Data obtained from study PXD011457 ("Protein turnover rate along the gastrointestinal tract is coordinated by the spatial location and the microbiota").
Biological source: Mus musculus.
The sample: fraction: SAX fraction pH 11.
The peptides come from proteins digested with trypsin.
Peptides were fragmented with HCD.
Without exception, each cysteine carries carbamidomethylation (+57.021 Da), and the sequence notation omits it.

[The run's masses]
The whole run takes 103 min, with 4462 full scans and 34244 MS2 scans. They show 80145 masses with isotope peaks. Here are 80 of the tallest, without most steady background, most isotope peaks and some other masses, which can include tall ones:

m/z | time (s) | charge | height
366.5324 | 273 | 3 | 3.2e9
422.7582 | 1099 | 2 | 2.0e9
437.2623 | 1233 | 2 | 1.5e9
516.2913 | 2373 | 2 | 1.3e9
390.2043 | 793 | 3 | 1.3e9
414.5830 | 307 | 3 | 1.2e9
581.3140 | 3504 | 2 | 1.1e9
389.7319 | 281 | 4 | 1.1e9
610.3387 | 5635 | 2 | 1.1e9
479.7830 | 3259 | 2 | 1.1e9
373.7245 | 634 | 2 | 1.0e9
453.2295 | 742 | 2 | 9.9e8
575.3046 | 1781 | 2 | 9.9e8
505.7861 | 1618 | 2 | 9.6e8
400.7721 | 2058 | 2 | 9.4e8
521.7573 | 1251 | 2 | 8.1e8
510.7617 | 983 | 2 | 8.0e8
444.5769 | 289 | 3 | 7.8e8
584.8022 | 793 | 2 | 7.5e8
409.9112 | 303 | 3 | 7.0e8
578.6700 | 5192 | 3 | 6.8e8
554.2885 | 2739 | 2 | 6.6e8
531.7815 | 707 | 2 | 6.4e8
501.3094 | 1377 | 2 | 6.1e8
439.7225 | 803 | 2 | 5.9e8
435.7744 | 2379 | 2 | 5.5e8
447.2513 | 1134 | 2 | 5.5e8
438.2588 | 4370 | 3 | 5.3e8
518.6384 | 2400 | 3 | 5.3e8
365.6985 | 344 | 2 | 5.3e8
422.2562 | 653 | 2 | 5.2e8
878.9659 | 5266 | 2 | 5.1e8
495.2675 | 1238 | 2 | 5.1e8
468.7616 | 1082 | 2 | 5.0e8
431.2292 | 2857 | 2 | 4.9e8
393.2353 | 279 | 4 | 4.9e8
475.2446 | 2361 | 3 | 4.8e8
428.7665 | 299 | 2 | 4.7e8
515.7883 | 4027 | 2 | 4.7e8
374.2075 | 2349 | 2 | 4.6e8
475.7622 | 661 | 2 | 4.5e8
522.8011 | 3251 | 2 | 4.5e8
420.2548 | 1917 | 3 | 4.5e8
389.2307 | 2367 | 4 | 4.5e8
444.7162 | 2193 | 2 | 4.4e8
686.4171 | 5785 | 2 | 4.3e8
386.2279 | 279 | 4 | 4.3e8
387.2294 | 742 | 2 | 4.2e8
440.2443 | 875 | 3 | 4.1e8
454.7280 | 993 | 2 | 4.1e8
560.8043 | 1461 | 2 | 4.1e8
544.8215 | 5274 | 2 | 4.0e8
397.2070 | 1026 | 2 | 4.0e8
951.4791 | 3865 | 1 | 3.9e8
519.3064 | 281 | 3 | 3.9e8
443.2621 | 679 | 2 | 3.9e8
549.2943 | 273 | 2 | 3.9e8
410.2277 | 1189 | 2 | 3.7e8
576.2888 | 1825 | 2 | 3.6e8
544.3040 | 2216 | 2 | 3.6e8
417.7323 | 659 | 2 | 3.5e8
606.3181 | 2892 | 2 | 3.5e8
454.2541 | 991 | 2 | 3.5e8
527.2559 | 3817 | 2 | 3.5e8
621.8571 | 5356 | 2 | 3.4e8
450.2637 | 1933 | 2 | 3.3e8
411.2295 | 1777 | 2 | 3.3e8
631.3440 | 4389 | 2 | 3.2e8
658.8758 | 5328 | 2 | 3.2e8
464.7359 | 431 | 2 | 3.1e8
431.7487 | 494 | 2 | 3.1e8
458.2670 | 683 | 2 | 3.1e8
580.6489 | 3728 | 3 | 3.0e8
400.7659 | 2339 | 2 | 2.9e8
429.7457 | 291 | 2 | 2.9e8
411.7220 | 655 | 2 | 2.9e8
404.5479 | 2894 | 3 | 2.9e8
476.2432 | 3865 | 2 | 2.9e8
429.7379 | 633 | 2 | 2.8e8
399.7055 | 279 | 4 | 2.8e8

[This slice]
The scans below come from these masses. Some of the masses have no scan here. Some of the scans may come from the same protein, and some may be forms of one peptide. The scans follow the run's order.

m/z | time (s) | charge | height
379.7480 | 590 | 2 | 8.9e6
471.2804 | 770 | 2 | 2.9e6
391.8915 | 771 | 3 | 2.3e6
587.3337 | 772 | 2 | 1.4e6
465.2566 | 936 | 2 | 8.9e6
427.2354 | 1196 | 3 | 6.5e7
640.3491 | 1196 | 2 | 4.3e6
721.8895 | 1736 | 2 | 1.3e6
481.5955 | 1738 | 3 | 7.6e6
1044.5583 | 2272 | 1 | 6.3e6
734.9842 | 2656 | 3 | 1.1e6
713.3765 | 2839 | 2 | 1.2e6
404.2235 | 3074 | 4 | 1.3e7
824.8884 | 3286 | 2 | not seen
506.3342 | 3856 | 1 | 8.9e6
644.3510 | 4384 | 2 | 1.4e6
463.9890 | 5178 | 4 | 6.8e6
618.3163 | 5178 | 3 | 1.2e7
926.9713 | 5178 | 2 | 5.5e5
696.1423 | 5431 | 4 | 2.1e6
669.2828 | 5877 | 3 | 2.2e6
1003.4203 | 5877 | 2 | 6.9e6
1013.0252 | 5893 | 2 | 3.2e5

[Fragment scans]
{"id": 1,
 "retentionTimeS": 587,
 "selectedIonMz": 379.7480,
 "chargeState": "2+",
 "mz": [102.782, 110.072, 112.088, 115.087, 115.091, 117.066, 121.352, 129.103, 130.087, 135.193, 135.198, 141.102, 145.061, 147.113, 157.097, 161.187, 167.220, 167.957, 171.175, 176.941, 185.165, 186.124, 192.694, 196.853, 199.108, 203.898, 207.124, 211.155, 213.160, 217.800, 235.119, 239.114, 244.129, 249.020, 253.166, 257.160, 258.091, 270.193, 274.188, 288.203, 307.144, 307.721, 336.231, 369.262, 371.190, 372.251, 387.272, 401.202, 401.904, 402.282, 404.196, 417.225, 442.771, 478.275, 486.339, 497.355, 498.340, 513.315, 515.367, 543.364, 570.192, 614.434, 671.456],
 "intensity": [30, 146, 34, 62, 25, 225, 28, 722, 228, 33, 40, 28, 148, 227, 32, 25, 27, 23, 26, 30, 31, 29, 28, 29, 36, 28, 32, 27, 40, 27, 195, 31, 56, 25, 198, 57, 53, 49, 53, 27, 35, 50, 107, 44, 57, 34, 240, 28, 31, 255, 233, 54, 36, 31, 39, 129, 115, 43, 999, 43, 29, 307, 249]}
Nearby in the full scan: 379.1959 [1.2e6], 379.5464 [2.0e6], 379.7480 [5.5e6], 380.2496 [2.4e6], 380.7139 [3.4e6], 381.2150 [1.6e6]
Potential peptides:
* SGVIRVK | 0.99
Source protein: Phosphatidylcholine transfer protein (Pctp, P53808)
Assignments: 147.11 -> y(1) | 402.28 -> y(3) | 515.37 -> y(4) | 614.43 -> y(5) | 307.72 -> y(5)²⁺ | 671.46 -> y(6) | 336.23 -> y(6)²⁺ | 145.06 -> b(2) | 244.13 -> b(3) | 513.32 -> b(5) | 257.16 -> b(5)²⁺ | 129.10 -> y(1)-H2O | 130.09 -> y(1)-NH3 | 497.36 -> y(4)-H2O | 498.34 -> y(4)-NH3 | 117.07 -> a(2) | 157.10 -> GV internal | 185.17 -> VI-CO internal | 213.16 -> VI internal | 270.19 -> IR internal | 369.26 -> VIR internal | 112.09 -> imm(R-NH3)

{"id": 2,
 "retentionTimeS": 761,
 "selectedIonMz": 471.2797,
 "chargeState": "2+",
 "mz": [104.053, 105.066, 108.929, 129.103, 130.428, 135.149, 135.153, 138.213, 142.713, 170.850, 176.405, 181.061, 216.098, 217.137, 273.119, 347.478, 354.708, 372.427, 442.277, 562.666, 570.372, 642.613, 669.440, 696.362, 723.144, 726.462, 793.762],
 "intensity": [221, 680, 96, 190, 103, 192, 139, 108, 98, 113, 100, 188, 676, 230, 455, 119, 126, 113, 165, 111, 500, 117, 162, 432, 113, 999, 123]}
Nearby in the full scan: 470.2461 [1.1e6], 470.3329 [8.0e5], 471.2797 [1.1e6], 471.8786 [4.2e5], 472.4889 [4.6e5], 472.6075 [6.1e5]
Potential peptides:
* SQGVGPIRK | 0.90
Source protein: Golgi-associated PDZ and coiled-coil motif-containing protein (Gopc, Q8BH60)
Assignments: 570.37 -> y(5) | 669.44 -> y(6) | 726.46 -> y(7) | 216.10 -> b(2) | 273.12 -> b(3) | 129.10 -> y(1)-H2O

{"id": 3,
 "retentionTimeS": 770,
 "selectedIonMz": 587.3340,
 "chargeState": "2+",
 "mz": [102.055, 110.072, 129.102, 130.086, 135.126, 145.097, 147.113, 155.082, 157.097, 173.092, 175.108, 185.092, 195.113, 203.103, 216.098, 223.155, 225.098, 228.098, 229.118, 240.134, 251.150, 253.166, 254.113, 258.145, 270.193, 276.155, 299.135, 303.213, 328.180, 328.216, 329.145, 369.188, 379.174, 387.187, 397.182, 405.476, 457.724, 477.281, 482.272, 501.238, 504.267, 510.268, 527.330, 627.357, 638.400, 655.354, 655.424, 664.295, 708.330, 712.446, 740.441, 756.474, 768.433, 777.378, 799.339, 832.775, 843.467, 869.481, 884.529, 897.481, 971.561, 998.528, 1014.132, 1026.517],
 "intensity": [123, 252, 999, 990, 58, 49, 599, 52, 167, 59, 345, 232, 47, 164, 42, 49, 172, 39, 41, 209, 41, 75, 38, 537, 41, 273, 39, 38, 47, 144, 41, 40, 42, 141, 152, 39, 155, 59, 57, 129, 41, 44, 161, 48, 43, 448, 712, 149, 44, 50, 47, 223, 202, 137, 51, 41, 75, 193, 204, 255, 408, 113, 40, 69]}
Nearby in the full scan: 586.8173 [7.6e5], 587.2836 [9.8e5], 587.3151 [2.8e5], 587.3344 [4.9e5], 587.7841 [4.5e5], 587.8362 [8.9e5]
Potential peptides:
* TTSGATPAAIRK | 0.99
Source protein: Macrophage-capping protein (Capg, Q99LB4)
Assignments: 147.11 -> y(1) | 303.21 -> y(2) | 655.42 -> y(6) | 328.22 -> y(6)²⁺ | 756.47 -> y(7) | 884.53 -> y(9) | 971.56 -> y(10) | 203.10 -> b(2) | 129.10 -> y(1)-H2O | 130.09 -> y(1)-NH3 | 638.40 -> y(6)-NH3 | 477.28 -> y(10)-H2O²⁺ | 185.09 -> b(2)-H2O | 329.15 -> b(4)-H2O | 175.11 -> a(2) | 145.10 -> AT-CO internal | 155.08 -> AT-H2O internal | 173.09 -> AT internal | 216.10 -> SGA internal | 240.13 -> PAA internal | 270.19 -> IR internal

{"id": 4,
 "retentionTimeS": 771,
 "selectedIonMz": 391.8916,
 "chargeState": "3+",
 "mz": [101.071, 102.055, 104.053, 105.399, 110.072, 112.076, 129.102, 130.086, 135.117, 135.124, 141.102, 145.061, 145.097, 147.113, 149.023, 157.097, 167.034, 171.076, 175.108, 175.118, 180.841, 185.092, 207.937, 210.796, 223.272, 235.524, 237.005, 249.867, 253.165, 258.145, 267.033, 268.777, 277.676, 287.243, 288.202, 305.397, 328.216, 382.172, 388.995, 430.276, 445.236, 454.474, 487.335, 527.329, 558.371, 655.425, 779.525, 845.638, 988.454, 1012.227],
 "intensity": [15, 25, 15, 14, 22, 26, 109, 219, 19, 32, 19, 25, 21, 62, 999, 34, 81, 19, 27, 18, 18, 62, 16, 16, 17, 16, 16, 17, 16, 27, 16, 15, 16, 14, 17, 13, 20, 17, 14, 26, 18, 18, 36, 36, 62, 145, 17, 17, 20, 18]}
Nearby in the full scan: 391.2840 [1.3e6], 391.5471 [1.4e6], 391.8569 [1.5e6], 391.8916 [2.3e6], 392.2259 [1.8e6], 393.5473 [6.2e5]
The same neutral mass as scan 3, in a different charge state and at about the same time. Shared peaks include scan 3's y(1), y(6) and y(6)²⁺.
Potential peptides:
* TTSGATPAAIRK | 0.90
Source protein: Macrophage-capping protein (Capg, Q99LB4)
Assignments: 147.11 -> y(1) | 487.34 -> y(4) | 558.37 -> y(5) | 655.43 -> y(6) | 328.22 -> y(6)²⁺ | 129.10 -> y(1)-H2O | 130.09 -> y(1)-NH3 | 185.09 -> b(2)-H2O | 175.11 -> a(2)

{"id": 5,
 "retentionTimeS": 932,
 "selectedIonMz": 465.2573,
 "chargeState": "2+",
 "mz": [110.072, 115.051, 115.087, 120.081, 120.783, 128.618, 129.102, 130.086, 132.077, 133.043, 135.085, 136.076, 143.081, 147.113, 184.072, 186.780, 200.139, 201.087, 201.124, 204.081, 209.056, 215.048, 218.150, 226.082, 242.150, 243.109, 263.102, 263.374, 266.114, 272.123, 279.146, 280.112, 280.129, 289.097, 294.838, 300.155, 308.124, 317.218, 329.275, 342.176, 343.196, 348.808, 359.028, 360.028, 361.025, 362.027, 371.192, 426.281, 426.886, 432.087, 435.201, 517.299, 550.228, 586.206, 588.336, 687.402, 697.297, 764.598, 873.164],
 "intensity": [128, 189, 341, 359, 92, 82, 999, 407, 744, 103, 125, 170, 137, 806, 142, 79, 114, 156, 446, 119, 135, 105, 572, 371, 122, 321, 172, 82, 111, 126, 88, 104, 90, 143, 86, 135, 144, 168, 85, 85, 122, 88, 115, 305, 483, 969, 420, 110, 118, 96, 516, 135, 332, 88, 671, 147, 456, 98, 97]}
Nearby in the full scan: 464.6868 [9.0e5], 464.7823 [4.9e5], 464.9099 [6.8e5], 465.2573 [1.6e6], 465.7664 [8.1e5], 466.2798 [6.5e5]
Potential peptides:
* NQVAAEVAK | 0.99
Source protein: Methionine--tRNA ligase, cytoplasmic (Mars1, Q68FL6)
Assignments: 147.11 -> y(1) | 218.15 -> y(2) | 317.22 -> y(3) | 517.30 -> y(5) | 588.34 -> y(6) | 687.40 -> y(7) | 243.11 -> b(2) | 342.18 -> b(3) | 129.10 -> y(1)-H2O | 130.09 -> y(1)-NH3 | 200.14 -> y(2)-H2O | 201.12 -> y(2)-NH3 | 226.08 -> b(2)-NH3 | 242.15 -> VAA internal | 272.12 -> AAE internal | 300.16 -> AEV internal | 371.19 -> VAAE internal

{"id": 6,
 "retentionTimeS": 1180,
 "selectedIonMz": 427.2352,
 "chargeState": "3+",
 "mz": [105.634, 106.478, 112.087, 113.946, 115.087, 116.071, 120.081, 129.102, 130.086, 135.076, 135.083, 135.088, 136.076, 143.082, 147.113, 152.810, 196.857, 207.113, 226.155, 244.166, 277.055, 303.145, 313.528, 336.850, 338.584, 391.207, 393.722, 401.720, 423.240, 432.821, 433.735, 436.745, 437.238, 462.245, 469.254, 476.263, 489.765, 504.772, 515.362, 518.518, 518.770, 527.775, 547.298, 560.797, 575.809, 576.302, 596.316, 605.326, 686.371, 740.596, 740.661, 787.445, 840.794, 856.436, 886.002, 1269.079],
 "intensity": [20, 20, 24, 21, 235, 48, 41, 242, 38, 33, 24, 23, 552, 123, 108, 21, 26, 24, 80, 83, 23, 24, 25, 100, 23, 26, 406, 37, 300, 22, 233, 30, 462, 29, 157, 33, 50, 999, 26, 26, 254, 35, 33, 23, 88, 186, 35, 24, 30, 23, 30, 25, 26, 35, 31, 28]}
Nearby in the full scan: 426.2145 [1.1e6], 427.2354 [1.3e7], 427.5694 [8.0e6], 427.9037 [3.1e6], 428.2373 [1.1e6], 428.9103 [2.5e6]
Potential peptides:
* AAYRAPRSYPK | 0.99
Source protein: Claudin-7 (Cldn7, Q9Z261)
Assignments: 147.11 -> y(1) | 244.17 -> y(2) | 143.08 -> b(2) | 462.25 -> b(4) | 393.72 -> b(7)²⁺ | 437.24 -> b(8)²⁺ | 518.77 -> b(9)²⁺ | 129.10 -> y(1)-H2O | 130.09 -> y(1)-NH3 | 226.16 -> y(2)-H2O | 560.80 -> y(9)-NH3²⁺ | 596.32 -> y(10)-NH3²⁺ | 856.44 -> b(8)-NH3 | 115.09 -> a(2) | 391.21 -> AYR internal | 112.09 -> imm(R-NH3) | 136.08 -> imm(Y)

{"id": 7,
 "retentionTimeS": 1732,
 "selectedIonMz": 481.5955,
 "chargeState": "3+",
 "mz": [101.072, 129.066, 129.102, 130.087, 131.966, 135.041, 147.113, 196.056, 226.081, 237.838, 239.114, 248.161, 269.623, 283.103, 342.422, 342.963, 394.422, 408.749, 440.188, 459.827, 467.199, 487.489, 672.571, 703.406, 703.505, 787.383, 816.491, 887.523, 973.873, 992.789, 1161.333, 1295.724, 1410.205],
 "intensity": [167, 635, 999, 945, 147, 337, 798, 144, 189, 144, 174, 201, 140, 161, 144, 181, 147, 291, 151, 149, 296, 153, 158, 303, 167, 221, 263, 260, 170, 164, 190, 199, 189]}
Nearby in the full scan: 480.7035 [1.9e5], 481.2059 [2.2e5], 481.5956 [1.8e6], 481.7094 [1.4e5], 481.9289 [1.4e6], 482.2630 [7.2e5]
Potential peptides:
* QQNNAALERGLTK | 0.90
Source protein: Chloride intracellular channel protein (Clic5, A0A668KLB7)
Assignments: 147.11 -> y(1) | 248.16 -> y(2) | 703.41 -> y(6) | 816.49 -> y(7) | 408.75 -> y(7)²⁺ | 887.52 -> y(8) | 129.10 -> y(1)-H2O | 130.09 -> y(1)-NH3 | 239.11 -> b(2)-H2O | 467.20 -> b(4)-H2O | 101.07 -> a(1)

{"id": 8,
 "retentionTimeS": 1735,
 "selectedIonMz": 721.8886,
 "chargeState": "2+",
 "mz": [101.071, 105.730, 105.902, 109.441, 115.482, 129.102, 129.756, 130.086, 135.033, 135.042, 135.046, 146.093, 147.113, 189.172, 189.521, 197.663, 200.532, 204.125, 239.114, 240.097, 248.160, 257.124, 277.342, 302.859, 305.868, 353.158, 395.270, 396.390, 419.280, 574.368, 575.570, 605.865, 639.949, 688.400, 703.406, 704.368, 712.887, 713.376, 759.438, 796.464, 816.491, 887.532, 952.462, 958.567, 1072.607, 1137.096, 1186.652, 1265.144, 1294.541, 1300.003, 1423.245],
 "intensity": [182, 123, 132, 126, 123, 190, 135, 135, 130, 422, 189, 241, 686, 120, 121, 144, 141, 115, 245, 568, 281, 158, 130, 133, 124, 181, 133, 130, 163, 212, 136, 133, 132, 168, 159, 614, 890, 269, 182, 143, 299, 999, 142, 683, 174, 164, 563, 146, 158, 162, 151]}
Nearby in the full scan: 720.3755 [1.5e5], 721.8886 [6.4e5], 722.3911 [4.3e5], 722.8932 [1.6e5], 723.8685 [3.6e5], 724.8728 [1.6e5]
The same neutral mass as scan 7, in a different charge state and at about the same time. The peaks in common include that scan's y(1), y(2), y(6), y(7) and y(8).
Potential peptides:
* QQNNAALERGLTK | 0.99
Source protein: Chloride intracellular channel protein (Clic5, A0A668KLB7)
Assignments: 147.11 -> y(1) | 248.16 -> y(2) | 574.37 -> y(5) | 703.41 -> y(6) | 816.49 -> y(7) | 887.53 -> y(8) | 958.57 -> y(9) | 1072.61 -> y(10) | 1186.65 -> y(11) | 257.12 -> b(2) | 129.10 -> y(1)-H2O | 130.09 -> y(1)-NH3 | 239.11 -> b(2)-H2O | 240.10 -> b(2)-NH3 | 353.16 -> b(3)-H2O | 101.07 -> a(1) | 712.89 -> parent-H2O²⁺ | 713.38 -> parent-NH3²⁺

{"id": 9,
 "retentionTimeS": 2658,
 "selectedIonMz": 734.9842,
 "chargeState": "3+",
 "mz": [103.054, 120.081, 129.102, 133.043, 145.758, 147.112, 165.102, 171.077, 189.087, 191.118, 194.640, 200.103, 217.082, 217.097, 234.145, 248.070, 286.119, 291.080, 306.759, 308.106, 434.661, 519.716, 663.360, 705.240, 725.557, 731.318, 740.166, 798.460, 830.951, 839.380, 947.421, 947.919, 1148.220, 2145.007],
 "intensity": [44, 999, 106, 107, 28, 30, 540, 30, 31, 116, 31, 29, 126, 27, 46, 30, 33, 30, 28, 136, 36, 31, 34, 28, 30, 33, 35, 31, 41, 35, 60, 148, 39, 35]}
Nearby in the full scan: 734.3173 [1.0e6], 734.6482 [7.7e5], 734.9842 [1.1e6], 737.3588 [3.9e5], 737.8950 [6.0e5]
Potential peptides:
* FCSEAQFECQNHRCISK isolated at M+2 | 0.90
Source protein: Prolow-density lipoprotein receptor-related protein 1 (Lrp1, Q91ZX7)
Assignments: 147.11 -> y(1) | 234.15 -> y(2) | 663.36 -> y(5) | 839.38 -> y(13)²⁺ | 947.42 -> y(15)²⁺ | 308.11 -> b(2) | 129.10 -> y(1)-H2O | 731.32 -> y(11)-NH3²⁺ | 189.09 -> SE-CO internal | 200.10 -> AQ internal | 217.08 -> SE internal | 248.07 -> CS internal | 120.08 -> imm(F) | 133.04 -> imm(C(cam)) | 947.92 -> y(15)²⁺ 13C

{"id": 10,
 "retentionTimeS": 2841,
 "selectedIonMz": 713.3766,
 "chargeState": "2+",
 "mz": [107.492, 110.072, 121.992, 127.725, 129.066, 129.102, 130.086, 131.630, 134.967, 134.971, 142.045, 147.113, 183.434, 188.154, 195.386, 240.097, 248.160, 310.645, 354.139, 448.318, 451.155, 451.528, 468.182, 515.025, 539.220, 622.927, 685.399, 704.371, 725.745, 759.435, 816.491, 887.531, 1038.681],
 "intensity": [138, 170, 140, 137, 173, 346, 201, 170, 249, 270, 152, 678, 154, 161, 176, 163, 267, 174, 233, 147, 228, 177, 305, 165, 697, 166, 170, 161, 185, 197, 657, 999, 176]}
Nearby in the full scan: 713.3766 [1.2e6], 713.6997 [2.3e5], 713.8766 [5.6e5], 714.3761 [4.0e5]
Relative to scan 8, this peptide measures about 17.02 Da lighter. The peaks in common include that scan's y(1), y(2), y(7) and y(8). Moved by the same mass: scan 8's b(2) to 240.10.
Potential peptides:
* [-17.0265]-QQNNAALERGLTK | 0.99
Source protein: Chloride intracellular channel protein (Clic5, A0A668KLB7)
Assignments: 147.11 -> y(1) | 248.16 -> y(2) | 816.49 -> y(7) | 887.53 -> y(8) | 240.10 -> b(2) | 354.14 -> b(3) | 468.18 -> b(4) | 539.22 -> b(5) | 129.10 -> y(1)-H2O | 130.09 -> y(1)-NH3 | 685.40 -> y(6)-H2O | 451.16 -> b(4)-NH3 | 704.37 -> parent-H2O²⁺

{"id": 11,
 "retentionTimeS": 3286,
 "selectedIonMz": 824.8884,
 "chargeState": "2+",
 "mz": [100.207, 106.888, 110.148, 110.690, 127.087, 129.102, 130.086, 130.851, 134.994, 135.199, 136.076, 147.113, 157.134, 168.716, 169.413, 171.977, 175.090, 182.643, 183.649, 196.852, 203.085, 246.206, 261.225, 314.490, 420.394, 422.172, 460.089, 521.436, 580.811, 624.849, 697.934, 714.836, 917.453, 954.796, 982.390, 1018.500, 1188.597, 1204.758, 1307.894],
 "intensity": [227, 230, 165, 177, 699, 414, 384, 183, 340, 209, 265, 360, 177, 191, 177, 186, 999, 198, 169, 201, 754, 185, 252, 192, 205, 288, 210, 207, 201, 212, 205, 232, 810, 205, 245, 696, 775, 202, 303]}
Potential peptides:
* AMEEGLTPREICDK | 0.90
Source protein: Methionine--tRNA ligase, cytoplasmic (Mars1, Q68FL6)
Assignments: 147.11 -> y(1) | 422.17 -> y(3) | 917.45 -> y(7) | 1018.50 -> y(8) | 1188.60 -> y(10) | 203.09 -> b(2) | 129.10 -> y(1)-H2O | 130.09 -> y(1)-NH3 | 175.09 -> a(2)

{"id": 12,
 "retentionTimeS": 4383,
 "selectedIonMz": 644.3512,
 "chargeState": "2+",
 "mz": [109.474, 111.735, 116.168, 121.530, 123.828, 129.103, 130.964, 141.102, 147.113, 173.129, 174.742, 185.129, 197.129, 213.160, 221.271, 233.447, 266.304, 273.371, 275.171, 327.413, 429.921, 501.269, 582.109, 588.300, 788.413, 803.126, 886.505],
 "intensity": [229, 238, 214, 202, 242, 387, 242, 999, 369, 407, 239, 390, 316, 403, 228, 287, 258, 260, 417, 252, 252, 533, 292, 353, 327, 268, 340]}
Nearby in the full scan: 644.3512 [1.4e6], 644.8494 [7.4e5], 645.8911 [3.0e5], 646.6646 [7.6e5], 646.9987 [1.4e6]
Potential peptides:
* IWTVTVSPEQK | 0.98
Source protein: (Lyso)-N-acylphosphatidylethanolamine lipase (Abhd4, Q8VD66)
Assignments: 147.11 -> y(1) | 275.17 -> y(2) | 501.27 -> y(4) | 588.30 -> y(5) | 788.41 -> y(7) | 129.10 -> y(1)-H2O

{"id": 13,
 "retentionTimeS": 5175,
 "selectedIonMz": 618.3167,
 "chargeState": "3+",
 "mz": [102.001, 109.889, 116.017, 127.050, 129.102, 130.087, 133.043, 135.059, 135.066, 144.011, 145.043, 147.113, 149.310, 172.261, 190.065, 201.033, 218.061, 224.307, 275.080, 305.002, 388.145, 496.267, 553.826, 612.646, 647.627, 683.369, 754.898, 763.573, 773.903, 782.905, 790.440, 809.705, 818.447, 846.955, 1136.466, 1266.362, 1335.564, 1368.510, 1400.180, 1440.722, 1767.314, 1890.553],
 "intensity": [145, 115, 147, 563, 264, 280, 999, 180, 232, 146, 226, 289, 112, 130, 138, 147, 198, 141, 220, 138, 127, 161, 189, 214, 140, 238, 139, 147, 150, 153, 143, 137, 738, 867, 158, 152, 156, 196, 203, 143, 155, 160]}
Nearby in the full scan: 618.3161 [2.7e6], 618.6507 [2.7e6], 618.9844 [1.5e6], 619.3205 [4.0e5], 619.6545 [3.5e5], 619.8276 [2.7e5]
Potential peptides:
* CGGTLEERAQRLFSTK | 0.90
Source protein: Splicing factor 3A subunit 3 (Sf3a3, Q9D554)
Assignments: 147.11 -> y(1) | 553.83 -> y(9)²⁺ | 818.45 -> y(14)²⁺ | 846.96 -> y(15)²⁺ | 218.06 -> b(2) | 275.08 -> b(3) | 129.10 -> y(1)-H2O | 130.09 -> y(1)-NH3 | 133.04 -> a(1) | 190.07 -> a(2) | 612.65 -> parent-NH3³⁺

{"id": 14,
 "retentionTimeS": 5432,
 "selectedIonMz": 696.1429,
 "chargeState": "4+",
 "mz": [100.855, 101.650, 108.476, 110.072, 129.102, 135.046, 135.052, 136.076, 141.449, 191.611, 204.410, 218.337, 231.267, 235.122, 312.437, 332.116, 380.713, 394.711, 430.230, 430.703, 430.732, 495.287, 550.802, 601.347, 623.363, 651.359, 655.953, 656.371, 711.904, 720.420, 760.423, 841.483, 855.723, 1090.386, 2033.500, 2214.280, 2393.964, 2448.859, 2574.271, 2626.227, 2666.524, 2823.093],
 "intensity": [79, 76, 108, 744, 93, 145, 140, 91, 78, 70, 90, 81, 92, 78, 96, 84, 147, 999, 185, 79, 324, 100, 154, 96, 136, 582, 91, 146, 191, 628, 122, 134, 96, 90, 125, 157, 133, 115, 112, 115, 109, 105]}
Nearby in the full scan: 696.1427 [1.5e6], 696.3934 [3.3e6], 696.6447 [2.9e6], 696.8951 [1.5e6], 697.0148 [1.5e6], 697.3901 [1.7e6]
Potential peptides:
* [+42.0106]-AGARPGVHALQLEPPTVVETLRRGSK | 0.60
* other | 0.40
Source protein: 1-phosphatidylinositol 4,5-bisphosphate phosphodiesterase beta-3 (Plcb3, P51432), if the peptide is right
Assignments: 623.36 -> y(11)²⁺ | 720.42 -> y(13)²⁺ | 841.48 -> y(15)²⁺ | 651.36 -> b(7) | 394.71 -> b(8)²⁺ | 430.23 -> b(9)²⁺ | 550.80 -> b(11)²⁺ | 129.10 -> y(1)-H2O | 711.90 -> y(13)-NH3²⁺ | 110.07 -> imm(H)

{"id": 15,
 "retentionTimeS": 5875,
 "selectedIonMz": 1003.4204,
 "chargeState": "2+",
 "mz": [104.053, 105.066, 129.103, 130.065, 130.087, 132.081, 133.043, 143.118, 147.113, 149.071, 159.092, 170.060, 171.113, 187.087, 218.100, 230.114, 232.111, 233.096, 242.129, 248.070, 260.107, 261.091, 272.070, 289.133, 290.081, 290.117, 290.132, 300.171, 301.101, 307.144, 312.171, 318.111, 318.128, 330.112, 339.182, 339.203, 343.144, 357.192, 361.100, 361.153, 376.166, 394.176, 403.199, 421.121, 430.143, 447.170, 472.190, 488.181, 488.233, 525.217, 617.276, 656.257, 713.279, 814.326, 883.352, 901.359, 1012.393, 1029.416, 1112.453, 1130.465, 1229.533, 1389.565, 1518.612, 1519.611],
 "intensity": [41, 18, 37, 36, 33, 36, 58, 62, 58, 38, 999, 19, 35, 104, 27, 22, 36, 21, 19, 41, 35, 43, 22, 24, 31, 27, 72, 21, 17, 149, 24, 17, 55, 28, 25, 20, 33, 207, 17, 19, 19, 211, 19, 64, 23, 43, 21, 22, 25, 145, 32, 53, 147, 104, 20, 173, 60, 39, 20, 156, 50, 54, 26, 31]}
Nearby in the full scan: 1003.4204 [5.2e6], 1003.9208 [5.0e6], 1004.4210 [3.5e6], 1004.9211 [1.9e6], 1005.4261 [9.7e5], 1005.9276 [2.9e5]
Potential peptides:
* GLWMECVTQSTGMMSCK | 0.99
Source protein: Claudin-7 (Cldn7, Q9Z261)
Assignments: 147.11 -> y(1) | 307.14 -> y(2) | 394.18 -> y(3) | 525.22 -> y(4) | 656.26 -> y(5) | 713.28 -> y(6) | 814.33 -> y(7) | 901.36 -> y(8) | 1029.42 -> y(9) | 1130.47 -> y(10) | 1229.53 -> y(11) | 1389.57 -> y(12) | 1518.61 -> y(13) | 171.11 -> b(2) | 357.19 -> b(3) | 488.23 -> b(4) | 617.28 -> b(5) | 129.10 -> y(1)-H2O | 130.09 -> y(1)-NH3 | 289.13 -> y(2)-H2O | 290.12 -> y(2)-NH3 | 376.17 -> y(3)-H2O | 883.35 -> y(8)-H2O | 1012.39 -> y(9)-NH3 | 1112.45 -> y(10)-H2O | 339.18 -> b(3)-H2O | 143.12 -> a(2) | 230.11 -> TQ internal | 232.11 -> CV-CO internal | 233.10 -> ME-CO internal | 248.07 -> SC internal | 260.11 -> CV internal | 261.09 -> ME internal | 272.07 -> EC-H2O internal | 290.08 -> EC internal | 290.13 -> WM-CO internal | 300.17 -> LW internal | 318.13 -> WM internal | 343.14 -> CVT-H2O internal | 361.15 -> CVT internal | 421.12 -> MEC internal | 447.17 -> WME internal | 104.05 -> imm(M) | 133.04 -> imm(C(cam)) | 159.09 -> imm(W) | 1519.61 -> y(13) 13C

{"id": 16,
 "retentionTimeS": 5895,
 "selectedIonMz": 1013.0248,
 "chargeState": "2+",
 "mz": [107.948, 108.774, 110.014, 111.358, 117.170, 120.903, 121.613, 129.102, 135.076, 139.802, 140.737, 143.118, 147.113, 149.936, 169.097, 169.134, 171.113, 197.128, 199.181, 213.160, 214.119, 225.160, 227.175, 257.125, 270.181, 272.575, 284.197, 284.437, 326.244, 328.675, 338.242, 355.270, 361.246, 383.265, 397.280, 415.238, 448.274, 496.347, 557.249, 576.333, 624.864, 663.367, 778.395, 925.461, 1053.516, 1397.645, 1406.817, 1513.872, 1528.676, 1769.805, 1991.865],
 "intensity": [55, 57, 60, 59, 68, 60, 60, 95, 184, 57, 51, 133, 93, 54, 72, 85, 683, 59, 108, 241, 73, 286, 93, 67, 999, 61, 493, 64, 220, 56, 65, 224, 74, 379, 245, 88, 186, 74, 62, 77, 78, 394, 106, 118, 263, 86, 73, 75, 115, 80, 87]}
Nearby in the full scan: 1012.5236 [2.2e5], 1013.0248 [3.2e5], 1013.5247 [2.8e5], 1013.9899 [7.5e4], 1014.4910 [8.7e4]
Potential peptides: no reliable match

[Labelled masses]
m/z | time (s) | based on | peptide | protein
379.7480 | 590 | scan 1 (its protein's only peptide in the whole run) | SGVIRVK | Pctp (rests on one peptide)
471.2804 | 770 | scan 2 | SQGVGPIRK | Gopc
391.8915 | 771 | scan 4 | TTSGATPAAIRK | Capg
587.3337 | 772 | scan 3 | TTSGATPAAIRK | Capg
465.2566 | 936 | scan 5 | NQVAAEVAK | Mars1
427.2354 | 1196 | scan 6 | AAYRAPRSYPK | Cldn7
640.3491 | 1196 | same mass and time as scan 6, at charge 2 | AAYRAPRSYPK | Cldn7
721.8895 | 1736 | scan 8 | QQNNAALERGLTK | Clic5
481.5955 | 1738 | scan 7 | QQNNAALERGLTK | Clic5
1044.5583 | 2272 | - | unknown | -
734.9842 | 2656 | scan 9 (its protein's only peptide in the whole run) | FCSEAQFECQNHRCISK isolated at M+2 | Lrp1 (rests on one peptide)
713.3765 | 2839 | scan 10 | [-17.0265]-QQNNAALERGLTK | Clic5
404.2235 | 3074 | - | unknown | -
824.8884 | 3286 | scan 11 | AMEEGLTPREICDK | Mars1
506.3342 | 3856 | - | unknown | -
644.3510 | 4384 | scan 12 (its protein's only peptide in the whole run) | IWTVTVSPEQK | Abhd4 (rests on one peptide)
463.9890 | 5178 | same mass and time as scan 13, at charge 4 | CGGTLEERAQRLFSTK | Sf3a3
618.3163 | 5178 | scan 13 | CGGTLEERAQRLFSTK | Sf3a3
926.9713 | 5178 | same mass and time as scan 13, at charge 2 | CGGTLEERAQRLFSTK | Sf3a3
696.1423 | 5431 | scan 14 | [+42.0106]-AGARPGVHALQLEPPTVVETLRRGSK (uncertain) | Plcb3, if the peptide is right
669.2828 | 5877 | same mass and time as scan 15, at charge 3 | GLWMECVTQSTGMMSCK | Cldn7
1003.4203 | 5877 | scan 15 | GLWMECVTQSTGMMSCK | Cldn7
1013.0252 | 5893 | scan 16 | unknown | -

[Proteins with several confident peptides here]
- Scans 5 and 11: 2 peptides of Methionine--tRNA ligase, cytoplasmic (Mars1, Q68FL6). These scans cover residues 324-337 and 869-877 of its 902 residues.
- Scans 6 and 15: 2 peptides of Claudin-7 (Cldn7, Q9Z261). These scans cover residues 49-65 and 193-203 of its 211 residues.